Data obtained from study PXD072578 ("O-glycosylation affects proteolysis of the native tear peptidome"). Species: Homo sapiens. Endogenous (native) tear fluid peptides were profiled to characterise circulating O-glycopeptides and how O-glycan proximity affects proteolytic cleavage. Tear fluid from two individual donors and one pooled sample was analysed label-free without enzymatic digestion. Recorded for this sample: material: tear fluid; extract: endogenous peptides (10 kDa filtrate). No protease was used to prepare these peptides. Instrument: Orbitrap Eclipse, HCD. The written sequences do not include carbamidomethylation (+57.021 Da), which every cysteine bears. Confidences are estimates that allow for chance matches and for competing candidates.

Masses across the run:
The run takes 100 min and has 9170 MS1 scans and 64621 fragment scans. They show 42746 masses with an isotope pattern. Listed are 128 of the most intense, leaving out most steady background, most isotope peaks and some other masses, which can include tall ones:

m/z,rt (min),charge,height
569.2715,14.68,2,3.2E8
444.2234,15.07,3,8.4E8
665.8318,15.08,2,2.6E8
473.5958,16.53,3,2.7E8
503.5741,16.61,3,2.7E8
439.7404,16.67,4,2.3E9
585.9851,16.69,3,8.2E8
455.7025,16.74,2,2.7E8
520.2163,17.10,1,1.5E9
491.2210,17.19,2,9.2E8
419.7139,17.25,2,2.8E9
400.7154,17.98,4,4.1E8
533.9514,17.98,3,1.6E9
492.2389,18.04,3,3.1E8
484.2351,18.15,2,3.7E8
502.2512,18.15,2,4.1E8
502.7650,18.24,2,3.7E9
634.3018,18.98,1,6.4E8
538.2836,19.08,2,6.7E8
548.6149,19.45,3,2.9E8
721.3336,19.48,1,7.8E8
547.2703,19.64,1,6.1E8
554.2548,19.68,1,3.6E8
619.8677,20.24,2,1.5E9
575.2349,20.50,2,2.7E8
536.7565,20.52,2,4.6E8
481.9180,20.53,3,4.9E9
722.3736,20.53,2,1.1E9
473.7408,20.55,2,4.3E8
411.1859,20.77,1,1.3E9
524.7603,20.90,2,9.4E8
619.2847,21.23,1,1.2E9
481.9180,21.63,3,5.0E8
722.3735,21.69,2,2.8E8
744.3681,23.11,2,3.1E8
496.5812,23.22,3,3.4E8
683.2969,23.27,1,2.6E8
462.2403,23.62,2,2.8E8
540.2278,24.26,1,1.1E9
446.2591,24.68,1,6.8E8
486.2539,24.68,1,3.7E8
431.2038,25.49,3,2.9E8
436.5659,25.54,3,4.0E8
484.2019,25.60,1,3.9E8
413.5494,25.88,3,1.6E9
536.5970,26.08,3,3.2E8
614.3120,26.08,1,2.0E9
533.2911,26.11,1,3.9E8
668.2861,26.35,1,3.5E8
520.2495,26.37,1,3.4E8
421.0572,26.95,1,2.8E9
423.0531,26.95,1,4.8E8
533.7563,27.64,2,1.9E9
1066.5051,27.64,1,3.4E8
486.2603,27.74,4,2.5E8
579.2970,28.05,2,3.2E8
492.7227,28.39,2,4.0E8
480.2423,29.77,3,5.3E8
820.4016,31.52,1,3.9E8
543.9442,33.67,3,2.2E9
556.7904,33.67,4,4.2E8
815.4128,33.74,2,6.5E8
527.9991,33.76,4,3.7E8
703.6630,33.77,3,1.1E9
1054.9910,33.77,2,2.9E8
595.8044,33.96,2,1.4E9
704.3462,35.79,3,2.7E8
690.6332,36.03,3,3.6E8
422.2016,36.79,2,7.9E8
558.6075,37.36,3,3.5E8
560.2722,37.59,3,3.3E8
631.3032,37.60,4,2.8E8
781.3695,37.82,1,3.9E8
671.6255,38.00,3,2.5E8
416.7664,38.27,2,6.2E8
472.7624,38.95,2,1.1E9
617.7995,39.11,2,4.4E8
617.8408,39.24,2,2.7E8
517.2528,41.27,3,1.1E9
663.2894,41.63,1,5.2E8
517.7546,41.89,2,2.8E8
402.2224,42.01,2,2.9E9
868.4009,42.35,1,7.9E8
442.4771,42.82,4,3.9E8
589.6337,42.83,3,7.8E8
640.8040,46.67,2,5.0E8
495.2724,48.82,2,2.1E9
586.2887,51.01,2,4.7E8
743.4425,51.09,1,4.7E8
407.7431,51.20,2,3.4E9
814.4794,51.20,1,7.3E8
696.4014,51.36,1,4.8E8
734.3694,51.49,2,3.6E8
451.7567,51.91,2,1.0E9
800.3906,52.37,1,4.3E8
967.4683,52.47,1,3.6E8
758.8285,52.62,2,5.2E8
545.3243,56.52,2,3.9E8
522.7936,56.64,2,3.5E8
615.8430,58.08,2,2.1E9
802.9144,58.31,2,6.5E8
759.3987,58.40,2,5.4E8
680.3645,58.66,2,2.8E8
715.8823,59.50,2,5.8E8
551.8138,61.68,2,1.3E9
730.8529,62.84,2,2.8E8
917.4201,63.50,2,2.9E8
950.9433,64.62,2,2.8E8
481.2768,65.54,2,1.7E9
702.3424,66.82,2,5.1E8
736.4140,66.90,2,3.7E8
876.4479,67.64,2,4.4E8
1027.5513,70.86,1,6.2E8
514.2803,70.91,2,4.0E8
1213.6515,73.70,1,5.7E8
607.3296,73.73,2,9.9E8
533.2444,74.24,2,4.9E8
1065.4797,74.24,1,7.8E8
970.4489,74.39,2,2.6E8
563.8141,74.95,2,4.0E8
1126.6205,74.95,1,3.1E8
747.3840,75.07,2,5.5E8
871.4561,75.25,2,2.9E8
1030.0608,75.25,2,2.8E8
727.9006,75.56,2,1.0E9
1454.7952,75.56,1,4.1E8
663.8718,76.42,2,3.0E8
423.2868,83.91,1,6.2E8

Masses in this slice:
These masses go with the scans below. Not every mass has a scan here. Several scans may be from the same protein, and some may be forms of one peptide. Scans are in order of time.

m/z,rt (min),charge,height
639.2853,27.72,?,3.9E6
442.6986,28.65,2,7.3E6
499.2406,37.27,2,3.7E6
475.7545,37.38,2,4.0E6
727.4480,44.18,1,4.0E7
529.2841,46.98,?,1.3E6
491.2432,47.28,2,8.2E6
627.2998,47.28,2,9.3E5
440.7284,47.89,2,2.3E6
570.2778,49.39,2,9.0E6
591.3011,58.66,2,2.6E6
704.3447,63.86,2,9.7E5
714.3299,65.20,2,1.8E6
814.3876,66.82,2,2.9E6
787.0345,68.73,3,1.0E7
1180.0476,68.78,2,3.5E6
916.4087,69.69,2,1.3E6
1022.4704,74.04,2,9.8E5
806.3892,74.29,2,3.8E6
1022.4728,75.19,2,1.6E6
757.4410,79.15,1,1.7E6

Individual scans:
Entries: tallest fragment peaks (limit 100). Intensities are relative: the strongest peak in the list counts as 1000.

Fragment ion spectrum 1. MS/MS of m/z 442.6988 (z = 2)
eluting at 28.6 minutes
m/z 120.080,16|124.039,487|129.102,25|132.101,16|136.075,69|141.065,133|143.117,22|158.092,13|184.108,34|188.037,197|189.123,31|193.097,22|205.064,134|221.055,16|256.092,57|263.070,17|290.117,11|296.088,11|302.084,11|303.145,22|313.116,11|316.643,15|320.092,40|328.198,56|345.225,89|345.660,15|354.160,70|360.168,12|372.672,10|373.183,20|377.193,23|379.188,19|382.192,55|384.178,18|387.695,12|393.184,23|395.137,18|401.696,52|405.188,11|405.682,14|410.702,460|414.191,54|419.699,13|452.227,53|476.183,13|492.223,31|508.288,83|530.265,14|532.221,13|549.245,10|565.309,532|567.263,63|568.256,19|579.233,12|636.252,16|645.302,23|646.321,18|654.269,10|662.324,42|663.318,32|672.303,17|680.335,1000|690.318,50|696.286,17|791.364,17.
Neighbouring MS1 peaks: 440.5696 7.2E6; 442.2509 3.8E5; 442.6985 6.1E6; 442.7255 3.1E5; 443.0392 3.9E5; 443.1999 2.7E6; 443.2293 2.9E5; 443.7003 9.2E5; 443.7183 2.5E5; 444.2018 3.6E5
Fragment matches: 132.101 = y1; 189.123 = y2; 345.225 = y3; 508.288 = y4; 565.309 = y5; 680.335 = y6; 414.191 = y7(2+); 205.064 = b2; 320.092 = b3; 696.286 = b6; 328.198 = y3-NH3; 662.324 = y6-H2O; 663.318 = y6-NH3; 382.192 = y7-CH4SO(2+); 405.188 = y7-H2O(2+); 405.682 = y7-NH3(2+); 141.065 = b2-CH4SO; 256.092 = b3-CH4SO; 302.084 = b3-H2O; 313.116 = b4-CH4SO; 410.702 = precursor-CH4SO(2+); 263.070 = int(M(ox)D); 377.193 = int(GYR); 492.223 = int(DGYR); 136.075 = Y immonium
Top hit: GM(ox)DGYRGI
Certainty: 99%

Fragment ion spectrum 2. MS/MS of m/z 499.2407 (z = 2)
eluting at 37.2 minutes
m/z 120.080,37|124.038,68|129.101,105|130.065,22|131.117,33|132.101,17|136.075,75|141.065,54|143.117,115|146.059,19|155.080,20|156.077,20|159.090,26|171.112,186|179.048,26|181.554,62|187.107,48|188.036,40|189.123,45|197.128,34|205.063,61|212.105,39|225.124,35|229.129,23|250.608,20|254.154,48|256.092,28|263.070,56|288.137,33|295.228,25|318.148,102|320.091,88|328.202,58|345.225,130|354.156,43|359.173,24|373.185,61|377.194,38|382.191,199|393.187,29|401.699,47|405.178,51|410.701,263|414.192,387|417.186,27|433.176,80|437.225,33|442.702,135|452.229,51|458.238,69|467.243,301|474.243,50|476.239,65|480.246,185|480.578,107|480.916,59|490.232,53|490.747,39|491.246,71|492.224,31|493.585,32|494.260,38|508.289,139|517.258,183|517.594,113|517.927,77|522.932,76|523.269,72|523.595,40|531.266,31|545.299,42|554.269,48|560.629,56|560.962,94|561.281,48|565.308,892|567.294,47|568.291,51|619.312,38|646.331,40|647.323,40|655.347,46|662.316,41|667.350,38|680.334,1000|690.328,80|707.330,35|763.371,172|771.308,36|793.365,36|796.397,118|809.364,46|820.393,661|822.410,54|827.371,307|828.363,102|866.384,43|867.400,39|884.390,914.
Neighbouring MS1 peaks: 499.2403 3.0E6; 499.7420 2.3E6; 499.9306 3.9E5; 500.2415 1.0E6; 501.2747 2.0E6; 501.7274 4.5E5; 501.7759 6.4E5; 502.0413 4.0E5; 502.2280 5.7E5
Against scan 1, the neutral mass is about 113.08 Da heavier. Shared peaks include that scan's y1, y2, y3, y4, y5, y6 and y7(2+). Moved by the same mass: scan 1's b2 to 318.148 (b3 here), b3 to 433.176 (b4 here), b6 to 809.364 (b7 here).
Fragment matches: 132.101 = y1; 189.123 = y2; 345.225 = y3; 508.289 = y4; 565.308 = y5; 680.334 = y6; 827.371 = y7; 414.192 = y7(2+); 884.390 = y8; 442.702 = y8(2+); 171.112 = b2; 318.148 = b3; 433.176 = b4; 809.364 = b7; 405.178 = b7(2+); 866.384 = b8; 328.202 = y3-NH3; 662.316 = y6-H2O; 763.371 = y7-CH4SO; 382.191 = y7-CH4SO(2+); 820.393 = y8-CH4SO; 410.701 = y8-CH4SO(2+); 143.117 = a2; 467.243 = precursor-CH4SO(2+); 490.232 = precursor-H2O(2+); 205.063 = int(GM(ox)); 263.070 = int(M(ox)D); 320.091 = int(GM(ox)D); 377.194 = int(GYR); 136.075 = Y immonium
Top hit: LGM(ox)DGYRGI
Certainty: 99%

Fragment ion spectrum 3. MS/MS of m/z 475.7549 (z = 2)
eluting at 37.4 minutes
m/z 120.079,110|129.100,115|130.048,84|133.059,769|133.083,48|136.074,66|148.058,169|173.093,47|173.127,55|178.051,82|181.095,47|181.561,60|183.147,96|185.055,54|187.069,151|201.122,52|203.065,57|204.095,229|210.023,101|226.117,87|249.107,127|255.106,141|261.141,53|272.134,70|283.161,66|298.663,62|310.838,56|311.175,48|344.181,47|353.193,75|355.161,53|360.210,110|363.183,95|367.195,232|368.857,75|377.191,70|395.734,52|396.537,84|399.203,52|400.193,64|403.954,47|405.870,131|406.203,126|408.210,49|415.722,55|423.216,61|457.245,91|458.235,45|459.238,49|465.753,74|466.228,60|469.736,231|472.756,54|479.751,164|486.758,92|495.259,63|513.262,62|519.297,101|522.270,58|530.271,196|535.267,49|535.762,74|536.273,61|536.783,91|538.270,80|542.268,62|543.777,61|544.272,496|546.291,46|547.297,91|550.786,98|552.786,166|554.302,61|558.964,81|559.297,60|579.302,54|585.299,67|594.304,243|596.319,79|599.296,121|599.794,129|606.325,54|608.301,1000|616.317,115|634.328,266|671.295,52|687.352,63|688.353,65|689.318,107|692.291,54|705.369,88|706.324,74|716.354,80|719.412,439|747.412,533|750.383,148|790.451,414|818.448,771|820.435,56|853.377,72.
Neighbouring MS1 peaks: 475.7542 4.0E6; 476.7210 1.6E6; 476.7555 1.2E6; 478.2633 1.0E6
Fragment matches: 133.059 = y1; 204.095 = y2; 377.191 = b3; 547.297 = b5; 634.328 = b6; 747.412 = b7; 818.448 = b8; 187.069 = y2-NH3; 530.271 = b5-NH3; 616.317 = b6-H2O; 519.297 = a5; 719.412 = a7; 790.451 = a8; 136.074 = Y immonium
Top hit: GYRGISLAN
Certainty: 85%

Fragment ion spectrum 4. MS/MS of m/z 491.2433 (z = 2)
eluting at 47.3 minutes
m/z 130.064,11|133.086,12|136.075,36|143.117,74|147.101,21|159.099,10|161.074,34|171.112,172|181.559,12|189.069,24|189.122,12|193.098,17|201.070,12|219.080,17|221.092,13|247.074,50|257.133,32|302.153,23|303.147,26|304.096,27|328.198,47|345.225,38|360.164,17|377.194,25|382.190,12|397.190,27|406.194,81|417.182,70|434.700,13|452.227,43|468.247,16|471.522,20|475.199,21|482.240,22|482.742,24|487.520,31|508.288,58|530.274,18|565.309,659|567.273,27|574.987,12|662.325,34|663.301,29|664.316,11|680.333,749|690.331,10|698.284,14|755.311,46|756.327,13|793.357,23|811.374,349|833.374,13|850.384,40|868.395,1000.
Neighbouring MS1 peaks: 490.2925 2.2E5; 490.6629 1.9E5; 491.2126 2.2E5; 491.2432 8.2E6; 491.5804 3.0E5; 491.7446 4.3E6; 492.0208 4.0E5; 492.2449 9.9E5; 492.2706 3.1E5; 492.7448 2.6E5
Against scan 2, the neutral mass is about 15.99 Da lighter. Recurring here: scan 2's b2, y2, y3, y4, y5 and y6. Moved by the same mass, divided by the ion's charge: that scan's b3 to 302.153, b4 to 417.182, b7 to 793.357, b7(2+) to 397.190, b8 to 850.384.
Fragment matches: 189.122 = y2; 345.225 = y3; 508.288 = y4; 565.309 = y5; 680.333 = y6; 811.374 = y7; 406.194 = y7(2+); 868.395 = y8; 434.700 = y8(2+); 171.112 = b2; 302.153 = b3; 417.182 = b4; 793.357 = b7; 397.190 = b7(2+); 850.384 = b8; 328.198 = y3-NH3; 662.325 = y6-H2O; 663.301 = y6-NH3; 143.117 = a2; 482.240 = precursor-H2O(2+); 161.074 = int(GM-CO); 189.069 = int(GM); 193.098 = int(GY-CO); 219.080 = int(MD-CO); 221.092 = int(GY); 247.074 = int(MD); 304.096 = int(GMD); 377.194 = int(GYR); 136.075 = Y immonium; 482.742 = precursor-H2O(2+) 13C
Top hit: LGMDGYRGI
Certainty: 99%

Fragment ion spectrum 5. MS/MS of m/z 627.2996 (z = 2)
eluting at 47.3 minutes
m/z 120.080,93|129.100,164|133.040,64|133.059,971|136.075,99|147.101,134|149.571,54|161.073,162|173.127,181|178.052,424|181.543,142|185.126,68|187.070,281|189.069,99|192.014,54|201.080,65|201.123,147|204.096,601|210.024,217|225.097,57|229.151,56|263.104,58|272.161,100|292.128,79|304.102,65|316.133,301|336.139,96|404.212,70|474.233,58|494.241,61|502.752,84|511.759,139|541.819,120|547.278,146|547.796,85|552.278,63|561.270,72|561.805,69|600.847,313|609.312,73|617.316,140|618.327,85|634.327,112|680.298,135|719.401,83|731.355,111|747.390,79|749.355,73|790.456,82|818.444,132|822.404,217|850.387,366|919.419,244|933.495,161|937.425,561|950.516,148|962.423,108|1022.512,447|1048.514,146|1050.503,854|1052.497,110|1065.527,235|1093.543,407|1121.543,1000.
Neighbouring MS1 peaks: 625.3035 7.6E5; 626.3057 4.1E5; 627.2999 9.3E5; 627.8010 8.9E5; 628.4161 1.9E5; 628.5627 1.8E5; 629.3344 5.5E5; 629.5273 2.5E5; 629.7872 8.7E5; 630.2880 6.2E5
Compared with scan 3, the neutral mass is about 303.09 Da heavier. Shared peaks include scan 3's y1 and y2. Shifted by that mass: that scan's b5 to 850.387 (b8 here), b6 to 937.425 (b9 here), b7 to 1050.503 (b10 here), b8 to 1121.543 (b11 here).
Fragment matches: 133.059 = y1; 204.096 = y2; 404.212 = y4; 950.516 = y9; 1065.527 = y10; 189.069 = b2; 304.102 = b3; 850.387 = b8; 937.425 = b9; 1050.503 = b10; 1121.543 = b11; 561.270 = b11(2+); 187.070 = y2-NH3; 933.495 = y9-NH3; 1048.514 = y10-NH3; 919.419 = b9-H2O; 552.278 = b11-H2O(2+); 161.073 = a2; 1022.512 = a10; 1093.543 = a11; 173.127 = int(IS-CO); 201.123 = int(IS); 272.161 = int(SLA); 136.075 = Y immonium
Top hit: GMDGYRGISLAN
Certainty: 99%

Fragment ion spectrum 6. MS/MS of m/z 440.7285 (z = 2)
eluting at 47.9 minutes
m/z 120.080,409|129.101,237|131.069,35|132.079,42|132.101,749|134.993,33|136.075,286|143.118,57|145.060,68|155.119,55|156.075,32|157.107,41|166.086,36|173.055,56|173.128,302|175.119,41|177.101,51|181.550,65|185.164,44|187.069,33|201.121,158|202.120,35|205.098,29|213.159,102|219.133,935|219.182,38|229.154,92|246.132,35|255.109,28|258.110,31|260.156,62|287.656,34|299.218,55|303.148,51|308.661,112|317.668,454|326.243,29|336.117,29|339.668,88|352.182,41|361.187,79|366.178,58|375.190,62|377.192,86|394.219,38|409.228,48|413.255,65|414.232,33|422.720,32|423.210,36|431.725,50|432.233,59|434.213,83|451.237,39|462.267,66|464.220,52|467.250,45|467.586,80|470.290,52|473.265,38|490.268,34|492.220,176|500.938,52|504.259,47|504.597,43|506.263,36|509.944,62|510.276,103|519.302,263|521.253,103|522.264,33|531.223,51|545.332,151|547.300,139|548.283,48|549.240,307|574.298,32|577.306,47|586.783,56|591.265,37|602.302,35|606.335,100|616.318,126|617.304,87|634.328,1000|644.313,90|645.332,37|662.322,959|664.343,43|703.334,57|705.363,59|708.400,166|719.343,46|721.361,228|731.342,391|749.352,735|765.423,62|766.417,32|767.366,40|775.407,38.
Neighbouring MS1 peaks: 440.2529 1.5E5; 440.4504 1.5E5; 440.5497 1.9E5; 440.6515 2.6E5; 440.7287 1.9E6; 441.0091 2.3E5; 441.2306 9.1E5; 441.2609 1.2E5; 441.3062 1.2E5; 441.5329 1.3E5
Fragment matches: 132.101 = y1; 219.133 = y2; 545.332 = y5; 708.400 = y6; 765.423 = y7; 173.055 = b2; 336.117 = b3; 492.220 = b4; 549.240 = b5; 662.322 = b6; 749.352 = b7; 201.121 = y2-H2O; 531.223 = b5-H2O; 644.313 = b6-H2O; 731.342 = b7-H2O; 366.178 = b7-H2O(2+); 145.060 = a2; 464.220 = a4; 634.328 = a6; 721.361 = a7; 431.725 = precursor-H2O(2+); 377.192 = int(GYR); 434.213 = int(GYRG); 136.075 = Y immonium
Top hit: DGYRGISL
Certainty: 99%

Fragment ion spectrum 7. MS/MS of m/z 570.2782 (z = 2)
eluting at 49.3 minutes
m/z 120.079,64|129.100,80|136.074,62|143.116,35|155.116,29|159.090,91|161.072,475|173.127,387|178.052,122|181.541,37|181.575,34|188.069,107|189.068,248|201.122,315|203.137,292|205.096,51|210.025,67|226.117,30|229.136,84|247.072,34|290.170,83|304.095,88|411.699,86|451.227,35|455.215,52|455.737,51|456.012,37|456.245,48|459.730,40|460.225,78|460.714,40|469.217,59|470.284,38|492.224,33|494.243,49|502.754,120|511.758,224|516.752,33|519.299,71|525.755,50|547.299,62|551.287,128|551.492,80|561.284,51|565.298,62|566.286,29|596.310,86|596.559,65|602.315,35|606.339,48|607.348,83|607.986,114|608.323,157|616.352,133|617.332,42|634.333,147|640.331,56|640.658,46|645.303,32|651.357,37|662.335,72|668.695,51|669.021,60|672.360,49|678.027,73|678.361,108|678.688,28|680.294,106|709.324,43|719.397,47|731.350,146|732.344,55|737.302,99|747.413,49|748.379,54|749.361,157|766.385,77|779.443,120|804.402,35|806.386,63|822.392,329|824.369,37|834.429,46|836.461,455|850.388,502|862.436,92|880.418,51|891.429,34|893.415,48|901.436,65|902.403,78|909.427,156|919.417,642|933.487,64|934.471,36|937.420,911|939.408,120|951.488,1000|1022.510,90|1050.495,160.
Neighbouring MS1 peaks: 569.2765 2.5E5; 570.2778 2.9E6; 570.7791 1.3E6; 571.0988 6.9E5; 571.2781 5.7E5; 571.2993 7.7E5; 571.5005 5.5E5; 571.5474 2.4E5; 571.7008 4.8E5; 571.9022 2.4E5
Against scan 5, this peptide measures about 114.04 Da lighter. The peaks in common include that scan's b2, b3, b8, b9 and b10. Shifted by that mass: scan 5's y4 to 290.170 (y3 here), y9 to 836.461 (y8 here), y10 to 951.488 (y9 here).
Fragment matches: 203.137 = y2; 290.170 = y3; 779.443 = y7; 836.461 = y8; 951.488 = y9; 189.068 = b2; 304.095 = b3; 737.302 = b7; 850.388 = b8; 937.420 = b9; 469.217 = b9(2+); 1050.495 = b10; 525.755 = b10(2+); 933.487 = y9-H2O; 934.471 = y9-NH3; 919.417 = b9-H2O; 516.752 = b10-H2O(2+); 161.072 = a2; 822.392 = a8; 909.427 = a9; 1022.510 = a10; 173.127 = int(IS-CO); 201.122 = int(IS); 247.072 = int(MD); 136.074 = Y immonium
Top hit: GMDGYRGISLA
Certainty: 99%

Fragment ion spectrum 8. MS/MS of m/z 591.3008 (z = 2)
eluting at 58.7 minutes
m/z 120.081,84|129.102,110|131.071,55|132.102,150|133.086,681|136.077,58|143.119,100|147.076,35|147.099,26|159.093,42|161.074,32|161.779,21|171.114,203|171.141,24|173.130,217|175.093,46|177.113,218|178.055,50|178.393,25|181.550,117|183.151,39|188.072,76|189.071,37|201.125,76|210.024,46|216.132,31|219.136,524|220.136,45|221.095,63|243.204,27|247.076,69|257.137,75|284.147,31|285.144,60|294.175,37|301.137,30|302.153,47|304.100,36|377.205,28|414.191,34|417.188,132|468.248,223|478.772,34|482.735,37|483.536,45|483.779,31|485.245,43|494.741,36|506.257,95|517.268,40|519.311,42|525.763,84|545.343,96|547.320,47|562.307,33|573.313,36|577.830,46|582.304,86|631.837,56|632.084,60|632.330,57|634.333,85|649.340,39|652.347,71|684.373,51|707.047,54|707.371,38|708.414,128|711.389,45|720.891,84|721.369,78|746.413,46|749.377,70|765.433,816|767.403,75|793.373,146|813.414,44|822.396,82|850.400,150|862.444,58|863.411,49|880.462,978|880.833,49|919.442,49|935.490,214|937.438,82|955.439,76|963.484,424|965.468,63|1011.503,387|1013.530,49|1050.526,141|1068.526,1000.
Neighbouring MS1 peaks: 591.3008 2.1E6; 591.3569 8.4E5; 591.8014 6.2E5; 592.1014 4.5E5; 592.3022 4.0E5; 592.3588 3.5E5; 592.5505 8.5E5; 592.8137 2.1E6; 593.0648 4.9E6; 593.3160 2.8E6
Relative to scan 4, the neutral mass is about 200.12 Da heavier. Shared peaks include that scan's b2, b3, b4, b7 and b8. Moved by the same mass: that scan's y3 to 545.343 (y5 here), y4 to 708.414 (y6 here), y5 to 765.433 (y7 here), y6 to 880.462 (y8 here), y7 to 1011.503 (y9 here).
Fragment matches: 132.102 = y1; 219.136 = y2; 545.343 = y5; 708.414 = y6; 765.433 = y7; 880.462 = y8; 1011.503 = y9; 506.257 = y9(2+); 1068.526 = y10; 171.114 = b2; 302.153 = b3; 417.188 = b4; 793.373 = b7; 850.400 = b8; 963.484 = b9; 1050.526 = b10; 525.763 = b10(2+); 201.125 = y2-H2O; 862.444 = y8-H2O; 284.147 = b3-H2O; 143.119 = a2; 935.490 = a9; 582.304 = precursor-H2O(2+); 161.074 = int(GM-CO); 189.071 = int(GM); 221.095 = int(GY); 247.076 = int(MD); 304.100 = int(GMD); 136.077 = Y immonium; 220.136 = y2 13C
Top hit: LGMDGYRGISL
Certainty: 99%

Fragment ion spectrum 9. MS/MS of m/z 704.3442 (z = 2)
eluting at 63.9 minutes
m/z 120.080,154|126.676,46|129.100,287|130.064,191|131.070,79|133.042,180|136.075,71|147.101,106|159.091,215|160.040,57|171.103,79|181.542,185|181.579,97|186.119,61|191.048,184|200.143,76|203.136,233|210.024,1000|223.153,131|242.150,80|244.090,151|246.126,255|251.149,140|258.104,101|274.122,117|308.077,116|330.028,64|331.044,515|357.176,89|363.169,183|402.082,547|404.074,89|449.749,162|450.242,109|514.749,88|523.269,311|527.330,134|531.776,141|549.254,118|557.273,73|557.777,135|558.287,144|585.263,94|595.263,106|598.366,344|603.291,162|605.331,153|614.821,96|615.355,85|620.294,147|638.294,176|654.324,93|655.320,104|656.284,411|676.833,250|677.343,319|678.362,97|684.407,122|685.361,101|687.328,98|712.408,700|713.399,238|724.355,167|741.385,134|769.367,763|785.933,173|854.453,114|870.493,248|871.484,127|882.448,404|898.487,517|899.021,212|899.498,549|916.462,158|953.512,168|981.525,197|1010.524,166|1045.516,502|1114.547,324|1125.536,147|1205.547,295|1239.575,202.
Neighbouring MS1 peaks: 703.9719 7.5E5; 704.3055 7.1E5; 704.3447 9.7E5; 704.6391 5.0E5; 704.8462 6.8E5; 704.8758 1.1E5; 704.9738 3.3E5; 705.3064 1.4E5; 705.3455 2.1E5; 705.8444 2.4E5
Fragment matches: 203.136 = y2; 363.169 = y3; 527.330 = b5; 598.366 = b6; 712.408 = b7; 898.487 = b8; 449.749 = b8(2+); 1045.516 = b9; 523.269 = b9(2+); 1205.547 = b10; 603.291 = b10(2+); 981.525 = b9-CH4SO; 514.749 = b9-NH3(2+); 870.493 = a8; 133.042 = C(cam) immonium; 159.091 = W immonium
Top hit: RGISLANWM(ox)CLA
Certainty: 99%

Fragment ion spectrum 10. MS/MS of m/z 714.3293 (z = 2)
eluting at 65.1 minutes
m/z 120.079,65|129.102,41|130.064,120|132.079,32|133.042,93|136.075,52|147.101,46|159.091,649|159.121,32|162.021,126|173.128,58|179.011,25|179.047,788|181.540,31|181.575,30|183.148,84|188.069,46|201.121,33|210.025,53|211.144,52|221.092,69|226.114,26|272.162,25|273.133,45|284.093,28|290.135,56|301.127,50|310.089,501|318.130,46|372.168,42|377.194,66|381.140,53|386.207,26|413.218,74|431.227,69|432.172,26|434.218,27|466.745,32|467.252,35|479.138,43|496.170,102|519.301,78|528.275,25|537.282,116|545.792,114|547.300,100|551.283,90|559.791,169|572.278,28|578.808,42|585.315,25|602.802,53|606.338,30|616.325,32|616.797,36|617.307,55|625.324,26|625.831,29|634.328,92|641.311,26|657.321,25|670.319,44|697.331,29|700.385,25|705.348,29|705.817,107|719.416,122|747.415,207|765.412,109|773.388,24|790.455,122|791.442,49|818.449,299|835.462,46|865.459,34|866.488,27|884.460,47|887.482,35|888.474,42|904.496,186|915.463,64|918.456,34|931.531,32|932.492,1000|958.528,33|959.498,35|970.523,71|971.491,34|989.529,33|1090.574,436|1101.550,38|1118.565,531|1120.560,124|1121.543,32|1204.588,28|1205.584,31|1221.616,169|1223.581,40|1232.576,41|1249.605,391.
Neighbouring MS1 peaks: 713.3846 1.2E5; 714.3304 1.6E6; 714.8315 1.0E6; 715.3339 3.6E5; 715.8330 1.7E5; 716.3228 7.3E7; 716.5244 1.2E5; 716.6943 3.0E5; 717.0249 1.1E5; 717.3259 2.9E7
Relative to scan 3, this peptide measures about 477.15 Da heavier. Shared peaks include scan 3's b3, b5, b6, b7 and b8.
Fragment matches: 179.047 = y1; 310.089 = y2; 496.170 = y3; 221.092 = b2; 377.194 = b3; 434.218 = b4; 547.300 = b5; 634.328 = b6; 747.415 = b7; 818.449 = b8; 932.492 = b9; 466.745 = b9(2+); 1118.565 = b10; 559.791 = b10(2+); 1249.605 = b11; 616.325 = b6-H2O; 617.307 = b6-NH3; 915.463 = b9-NH3; 1101.550 = b10-NH3; 551.283 = b10-NH3(2+); 1232.576 = b11-NH3; 616.797 = b11-NH3(2+); 519.301 = a5; 606.338 = a6; 719.416 = a7; 790.455 = a8; 904.496 = a9; 1090.574 = a10; 1221.616 = a11; 705.817 = precursor-NH3(2+); 173.128 = int(IS-CO); 201.121 = int(IS); 272.162 = int(SLA); 273.133 = int(NW-CO); 301.127 = int(NW); 372.168 = int(ANW); 432.172 = int(NWM); 133.042 = C(cam) immonium; 136.075 = Y immonium; 159.091 = W immonium
Top hit: GYRGISLANWMC
Certainty: 99%

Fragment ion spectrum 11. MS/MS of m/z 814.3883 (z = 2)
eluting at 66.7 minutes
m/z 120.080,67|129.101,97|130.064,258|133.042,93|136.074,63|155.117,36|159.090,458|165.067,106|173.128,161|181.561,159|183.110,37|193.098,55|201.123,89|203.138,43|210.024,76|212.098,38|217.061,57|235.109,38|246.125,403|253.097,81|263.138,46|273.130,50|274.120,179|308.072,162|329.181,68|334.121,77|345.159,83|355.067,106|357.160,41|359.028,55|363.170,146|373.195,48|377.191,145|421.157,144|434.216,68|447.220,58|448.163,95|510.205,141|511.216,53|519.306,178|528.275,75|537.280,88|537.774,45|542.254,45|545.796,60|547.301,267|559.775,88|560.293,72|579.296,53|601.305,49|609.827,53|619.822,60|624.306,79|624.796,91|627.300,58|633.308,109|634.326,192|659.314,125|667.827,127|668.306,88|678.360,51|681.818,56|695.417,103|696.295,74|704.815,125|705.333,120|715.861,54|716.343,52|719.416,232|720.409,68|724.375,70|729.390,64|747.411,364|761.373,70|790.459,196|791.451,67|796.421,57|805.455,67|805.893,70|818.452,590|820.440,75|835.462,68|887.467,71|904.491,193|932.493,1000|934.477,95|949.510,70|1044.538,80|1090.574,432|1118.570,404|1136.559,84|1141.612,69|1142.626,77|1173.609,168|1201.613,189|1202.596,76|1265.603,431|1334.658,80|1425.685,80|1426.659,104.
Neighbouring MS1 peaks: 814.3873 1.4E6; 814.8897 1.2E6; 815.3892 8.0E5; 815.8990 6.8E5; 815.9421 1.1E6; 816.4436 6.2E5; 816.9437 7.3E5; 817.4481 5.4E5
Relative to scan 9, the neutral mass is about 220.09 Da heavier. Recurring here: that scan's y2 and y3. Moved by the same mass: scan 9's b5 to 747.411 (b7 here), b6 to 818.452 (b8 here), b7 to 932.493 (b9 here), b8 to 1118.570 (b10 here), b9 to 1265.603 (b11 here).
Fragment matches: 203.138 = y2; 363.170 = y3; 510.205 = y4; 696.295 = y5; 377.191 = b3; 434.216 = b4; 547.301 = b5; 634.326 = b6; 747.411 = b7; 818.452 = b8; 932.493 = b9; 1118.570 = b10; 1265.603 = b11; 633.308 = b11(2+); 345.159 = y3-H2O; 729.390 = b7-H2O; 1201.613 = b11-CH4SO; 624.306 = b11-H2O(2+); 624.796 = b11-NH3(2+); 704.815 = b12-NH3(2+); 193.098 = a2; 519.306 = a5; 719.416 = a7; 790.459 = a8; 1090.574 = a10; 421.157 = int(M(ox)CL); 448.163 = int(NWM(ox)); 133.042 = C(cam) immonium; 136.074 = Y immonium; 159.090 = W immonium
Top hit: GYRGISLANWM(ox)CLA
Certainty: 99%

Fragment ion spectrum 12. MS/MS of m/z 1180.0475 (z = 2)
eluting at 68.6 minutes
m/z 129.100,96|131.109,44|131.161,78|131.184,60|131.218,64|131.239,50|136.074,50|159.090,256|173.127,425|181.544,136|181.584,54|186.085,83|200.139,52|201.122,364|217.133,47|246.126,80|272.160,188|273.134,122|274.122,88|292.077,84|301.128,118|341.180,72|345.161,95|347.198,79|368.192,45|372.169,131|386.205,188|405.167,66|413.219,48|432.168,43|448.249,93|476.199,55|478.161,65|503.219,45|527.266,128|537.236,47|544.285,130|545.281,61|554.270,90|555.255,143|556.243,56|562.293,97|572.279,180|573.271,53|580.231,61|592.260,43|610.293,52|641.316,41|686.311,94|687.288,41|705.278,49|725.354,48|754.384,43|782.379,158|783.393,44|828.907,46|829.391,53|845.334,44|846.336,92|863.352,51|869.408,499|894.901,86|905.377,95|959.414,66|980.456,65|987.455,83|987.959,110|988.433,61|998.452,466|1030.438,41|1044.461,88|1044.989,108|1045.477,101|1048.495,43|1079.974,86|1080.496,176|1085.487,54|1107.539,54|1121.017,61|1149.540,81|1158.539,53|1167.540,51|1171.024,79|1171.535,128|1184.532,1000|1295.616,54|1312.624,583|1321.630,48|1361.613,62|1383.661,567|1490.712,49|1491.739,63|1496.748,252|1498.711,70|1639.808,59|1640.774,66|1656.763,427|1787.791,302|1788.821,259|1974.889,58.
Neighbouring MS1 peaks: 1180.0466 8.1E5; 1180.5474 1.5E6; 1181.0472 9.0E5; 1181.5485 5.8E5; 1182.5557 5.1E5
Fragment matches: 347.198 = y3; 448.249 = y4; 562.293 = y5; 725.354 = y6; 782.379 = y7; 869.408 = y8; 998.452 = y9; 1184.532 = y10; 1312.624 = y11; 1383.661 = y12; 1496.748 = y13; 1656.763 = y14; 828.907 = y14(2+); 1787.791 = y15; 987.455 = y16(2+); 1044.461 = y17(2+); 1079.974 = y18(2+); 201.122 = b2; 272.160 = b3; 386.205 = b4; 572.279 = b5; 863.352 = b7; 1490.712 = b12; 544.285 = y5-H2O; 980.456 = y9-H2O; 1295.616 = y11-NH3; 368.192 = b4-H2O; 554.270 = b5-H2O; 555.255 = b5-NH3; 845.334 = b7-H2O; 846.336 = b7-NH3; 959.414 = b8-NH3; 1030.438 = b9-NH3; 1158.539 = b10-NH3; 173.127 = a2; 1171.024 = precursor-H2O(2+); 1171.535 = precursor-NH3(2+); 186.085 = int(AN); 200.139 = int(AK); 246.126 = int(CL-CO); 273.134 = int(NW-CO); 274.122 = int(CL); 292.077 = int(MC); 301.128 = int(NW); 345.161 = int(CLA); 432.168 = int(NWM); 476.199 = int(MCLA); 136.074 = Y immonium; 159.090 = W immonium; 987.959 = y16(2+) 13C
Top hit: SLANWMCLAKWESGYNTRAT
Certainty: 99%

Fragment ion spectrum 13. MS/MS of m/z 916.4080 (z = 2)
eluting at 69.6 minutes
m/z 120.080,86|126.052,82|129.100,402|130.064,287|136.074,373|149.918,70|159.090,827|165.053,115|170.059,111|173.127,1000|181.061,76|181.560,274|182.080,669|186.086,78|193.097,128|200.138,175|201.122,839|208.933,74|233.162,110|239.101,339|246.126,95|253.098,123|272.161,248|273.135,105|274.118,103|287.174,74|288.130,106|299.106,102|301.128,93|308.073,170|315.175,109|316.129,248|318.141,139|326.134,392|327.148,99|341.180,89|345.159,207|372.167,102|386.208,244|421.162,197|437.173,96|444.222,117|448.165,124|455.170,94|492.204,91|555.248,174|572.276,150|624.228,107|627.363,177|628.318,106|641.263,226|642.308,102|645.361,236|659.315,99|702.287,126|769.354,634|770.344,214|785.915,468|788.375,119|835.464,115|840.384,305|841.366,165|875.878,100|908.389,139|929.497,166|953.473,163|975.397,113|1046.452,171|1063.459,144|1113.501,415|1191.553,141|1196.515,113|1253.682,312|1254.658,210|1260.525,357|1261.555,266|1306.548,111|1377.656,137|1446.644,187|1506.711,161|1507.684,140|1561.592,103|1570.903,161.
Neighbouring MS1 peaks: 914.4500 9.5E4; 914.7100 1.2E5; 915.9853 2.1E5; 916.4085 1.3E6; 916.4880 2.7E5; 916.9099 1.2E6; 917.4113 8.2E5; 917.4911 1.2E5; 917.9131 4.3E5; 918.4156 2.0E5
Against scan 12, the neutral mass is about 527.28 Da lighter. The peaks in common include scan 12's b2, b3, b4 and b5. Moved by the same mass: scan 12's y15 to 1260.525 (y10 here).
Fragment matches: 182.080 = y1; 239.101 = y2; 326.134 = y3; 455.170 = y4; 641.263 = y5; 769.354 = y6; 840.384 = y7; 953.473 = y8; 1113.501 = y9; 1260.525 = y10; 1446.644 = y11; 201.122 = b2; 272.161 = b3; 386.208 = b4; 572.276 = b5; 1063.459 = b9; 1191.553 = b10; 1377.656 = b11; 1506.711 = b12; 437.173 = y4-H2O; 555.248 = b5-NH3; 702.287 = b6-NH3; 975.397 = b8-NH3; 1046.452 = b9-NH3; 173.127 = a2; 186.086 = int(AN); 200.138 = int(AK); 273.135 = int(NW-CO); 301.128 = int(NW); 308.073 = int(M(ox)C); 316.129 = int(WE); 345.159 = int(CLA); 372.167 = int(ANW); 444.222 = int(KWE); 448.165 = int(NWM(ox)); 136.074 = Y immonium; 159.090 = W immonium
Top hit: SLANWM(ox)CLAKWESGY
Certainty: 99%

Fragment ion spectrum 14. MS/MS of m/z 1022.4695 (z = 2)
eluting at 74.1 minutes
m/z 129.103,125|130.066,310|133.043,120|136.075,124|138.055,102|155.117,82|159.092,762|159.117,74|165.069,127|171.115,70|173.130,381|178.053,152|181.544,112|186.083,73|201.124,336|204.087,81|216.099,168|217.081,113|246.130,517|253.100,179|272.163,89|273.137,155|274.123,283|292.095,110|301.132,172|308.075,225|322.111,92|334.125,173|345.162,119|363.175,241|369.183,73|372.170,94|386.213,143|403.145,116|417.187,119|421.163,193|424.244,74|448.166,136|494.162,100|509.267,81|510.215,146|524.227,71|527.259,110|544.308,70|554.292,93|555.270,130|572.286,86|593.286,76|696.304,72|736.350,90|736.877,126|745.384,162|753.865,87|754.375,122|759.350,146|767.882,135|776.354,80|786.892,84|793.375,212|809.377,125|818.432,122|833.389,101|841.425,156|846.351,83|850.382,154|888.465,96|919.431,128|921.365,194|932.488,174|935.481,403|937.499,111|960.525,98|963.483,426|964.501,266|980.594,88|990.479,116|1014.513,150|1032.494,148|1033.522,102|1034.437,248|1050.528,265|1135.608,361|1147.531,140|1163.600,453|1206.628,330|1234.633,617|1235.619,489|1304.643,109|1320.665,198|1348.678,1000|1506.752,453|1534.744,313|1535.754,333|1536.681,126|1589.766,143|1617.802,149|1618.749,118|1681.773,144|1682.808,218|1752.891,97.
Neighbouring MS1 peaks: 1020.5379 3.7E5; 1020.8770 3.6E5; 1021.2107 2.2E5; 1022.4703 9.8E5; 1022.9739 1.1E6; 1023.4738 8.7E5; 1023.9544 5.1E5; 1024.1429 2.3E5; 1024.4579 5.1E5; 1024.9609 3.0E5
Relative to scan 11, this peptide measures about 416.16 Da heavier. Shared peaks include that scan's y3, y4 and y5. Shifted by that mass: scan 11's b4 to 850.382 (b8 here), b5 to 963.483 (b9 here), b8 to 1234.633 (b12 here), b9 to 1348.678 (b13 here), b10 to 1534.744 (b14 here).
Fragment matches: 363.175 = y3; 510.215 = y4; 696.304 = y5; 171.115 = b2; 417.187 = b4; 793.375 = b7; 850.382 = b8; 963.483 = b9; 1050.528 = b10; 1163.600 = b11; 1234.633 = b12; 1348.678 = b13; 1534.744 = b14; 767.882 = b14(2+); 1681.773 = b15; 345.162 = y3-H2O; 776.354 = b7-NH3; 1032.494 = b10-H2O; 759.350 = b14-NH3(2+); 1617.802 = b15-CH4SO; 935.481 = a9; 1135.608 = a11; 272.163 = int(SLA); 372.170 = int(ANW); 421.163 = int(M(ox)CL); 448.166 = int(NWM(ox)); 133.043 = C(cam) immonium; 136.075 = Y immonium; 159.092 = W immonium; 1535.754 = b14 13C
Top hit: LGMDGYRGISLANWM(ox)CLA
Certainty: 99%

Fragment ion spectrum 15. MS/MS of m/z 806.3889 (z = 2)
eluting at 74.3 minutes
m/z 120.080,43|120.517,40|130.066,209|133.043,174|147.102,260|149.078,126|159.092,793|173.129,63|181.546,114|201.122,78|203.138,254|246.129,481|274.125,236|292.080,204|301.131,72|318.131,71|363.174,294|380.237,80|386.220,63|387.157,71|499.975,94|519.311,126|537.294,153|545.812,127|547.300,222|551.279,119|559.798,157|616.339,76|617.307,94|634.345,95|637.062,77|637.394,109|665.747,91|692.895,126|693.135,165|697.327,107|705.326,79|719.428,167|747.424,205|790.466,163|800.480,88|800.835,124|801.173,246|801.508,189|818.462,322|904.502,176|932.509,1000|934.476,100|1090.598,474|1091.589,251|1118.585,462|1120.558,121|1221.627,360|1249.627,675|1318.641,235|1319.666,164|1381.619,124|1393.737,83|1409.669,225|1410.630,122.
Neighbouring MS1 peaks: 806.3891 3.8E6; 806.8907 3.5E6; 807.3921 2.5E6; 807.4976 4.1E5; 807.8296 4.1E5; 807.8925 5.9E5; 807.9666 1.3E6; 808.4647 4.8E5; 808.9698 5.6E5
Relative to scan 11, the neutral mass is about 16.00 Da lighter. Shared peaks include scan 11's b5, b7, b8, b9, b10, y2 and y3. Moved by the same mass: scan 11's b11 to 1249.627.
Fragment matches: 203.138 = y2; 363.174 = y3; 547.300 = b5; 634.345 = b6; 747.424 = b7; 818.462 = b8; 932.509 = b9; 1118.585 = b10; 559.798 = b10(2+); 1249.627 = b11; 1409.669 = b12; 705.326 = b12(2+); 617.307 = b6-NH3; 551.279 = b10-NH3(2+); 519.311 = a5; 719.428 = a7; 790.466 = a8; 1090.598 = a10; 1221.627 = a11; 246.129 = int(CL-CO); 274.125 = int(CL); 292.080 = int(MC); 301.131 = int(NW); 318.131 = int(WM); 133.043 = C(cam) immonium; 159.092 = W immonium
Top hit: GYRGISLANWMCLA
Certainty: 99%

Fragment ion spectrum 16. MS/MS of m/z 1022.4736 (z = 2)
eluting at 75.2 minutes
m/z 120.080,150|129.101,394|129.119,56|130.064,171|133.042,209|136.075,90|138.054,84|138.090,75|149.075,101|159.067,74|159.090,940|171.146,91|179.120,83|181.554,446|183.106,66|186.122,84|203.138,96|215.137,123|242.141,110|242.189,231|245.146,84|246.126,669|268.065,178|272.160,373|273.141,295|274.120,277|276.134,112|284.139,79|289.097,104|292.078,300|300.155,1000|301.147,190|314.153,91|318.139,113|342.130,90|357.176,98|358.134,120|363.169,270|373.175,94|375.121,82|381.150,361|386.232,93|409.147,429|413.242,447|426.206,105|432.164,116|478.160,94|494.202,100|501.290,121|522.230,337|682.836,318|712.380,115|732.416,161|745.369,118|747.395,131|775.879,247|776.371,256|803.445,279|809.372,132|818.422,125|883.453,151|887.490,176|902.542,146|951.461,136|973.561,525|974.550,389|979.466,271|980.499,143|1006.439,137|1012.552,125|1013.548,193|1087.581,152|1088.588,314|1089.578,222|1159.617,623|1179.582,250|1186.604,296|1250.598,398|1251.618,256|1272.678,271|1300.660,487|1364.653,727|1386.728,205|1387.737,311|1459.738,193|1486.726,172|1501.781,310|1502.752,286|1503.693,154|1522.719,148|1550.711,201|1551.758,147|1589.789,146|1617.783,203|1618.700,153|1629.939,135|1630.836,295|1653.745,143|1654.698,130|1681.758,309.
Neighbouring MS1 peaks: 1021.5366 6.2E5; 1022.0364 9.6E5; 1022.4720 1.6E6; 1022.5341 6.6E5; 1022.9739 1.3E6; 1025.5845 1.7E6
Against scan 11, the neutral mass is about 416.17 Da heavier. Shared peaks include that scan's y2 and y3. Moved by the same mass: scan 11's b11 to 1681.758 (b15 here).
Fragment matches: 203.138 = y2; 363.169 = y3; 494.202 = y4; 809.372 = b7; 979.466 = b9; 1179.582 = b11; 1250.598 = b12; 1364.653 = b13; 682.836 = b13(2+); 1550.711 = b14; 775.879 = b14(2+); 1681.758 = b15; 1300.660 = b13-CH4SO; 1617.783 = b15-CH4SO; 133.042 = C(cam) immonium; 136.075 = Y immonium; 159.090 = W immonium
Top hit: LGM(ox)DGYRGISLANWMCLA
Certainty: 90%

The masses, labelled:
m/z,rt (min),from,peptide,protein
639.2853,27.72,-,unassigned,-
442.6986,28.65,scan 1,GM(ox)DGYRGI,LYZ
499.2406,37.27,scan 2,LGM(ox)DGYRGI,LYZ
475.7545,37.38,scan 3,GYRGISLAN,LYZ
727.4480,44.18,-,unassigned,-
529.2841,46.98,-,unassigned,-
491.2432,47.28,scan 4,LGMDGYRGI,LYZ
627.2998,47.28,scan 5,GMDGYRGISLAN,LYZ
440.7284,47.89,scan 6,DGYRGISL,LYZ
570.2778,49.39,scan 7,GMDGYRGISLA,LYZ
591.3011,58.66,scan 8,LGMDGYRGISL,LYZ
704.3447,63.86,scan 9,RGISLANWM(ox)CLA,LYZ
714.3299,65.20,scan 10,GYRGISLANWMC,LYZ
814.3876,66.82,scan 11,GYRGISLANWM(ox)CLA,LYZ
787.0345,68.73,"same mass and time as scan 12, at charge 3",SLANWMCLAKWESGYNTRAT,LYZ
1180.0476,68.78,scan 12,SLANWMCLAKWESGYNTRAT,LYZ
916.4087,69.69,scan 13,SLANWM(ox)CLAKWESGY,LYZ
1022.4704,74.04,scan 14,LGMDGYRGISLANWM(ox)CLA,LYZ
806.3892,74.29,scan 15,GYRGISLANWMCLA,LYZ
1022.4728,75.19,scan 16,LGM(ox)DGYRGISLANWMCLA,LYZ
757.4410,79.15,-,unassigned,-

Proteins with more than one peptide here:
- Scans 1, 2, 3, 4, 5, 6, 7, 8, 9, 10, 11, 12, 13, 14, 15 and 16: 13 peptides of Lysozyme C (LYZ, P61626). These scans cover residues 33-61 of its 148 residues.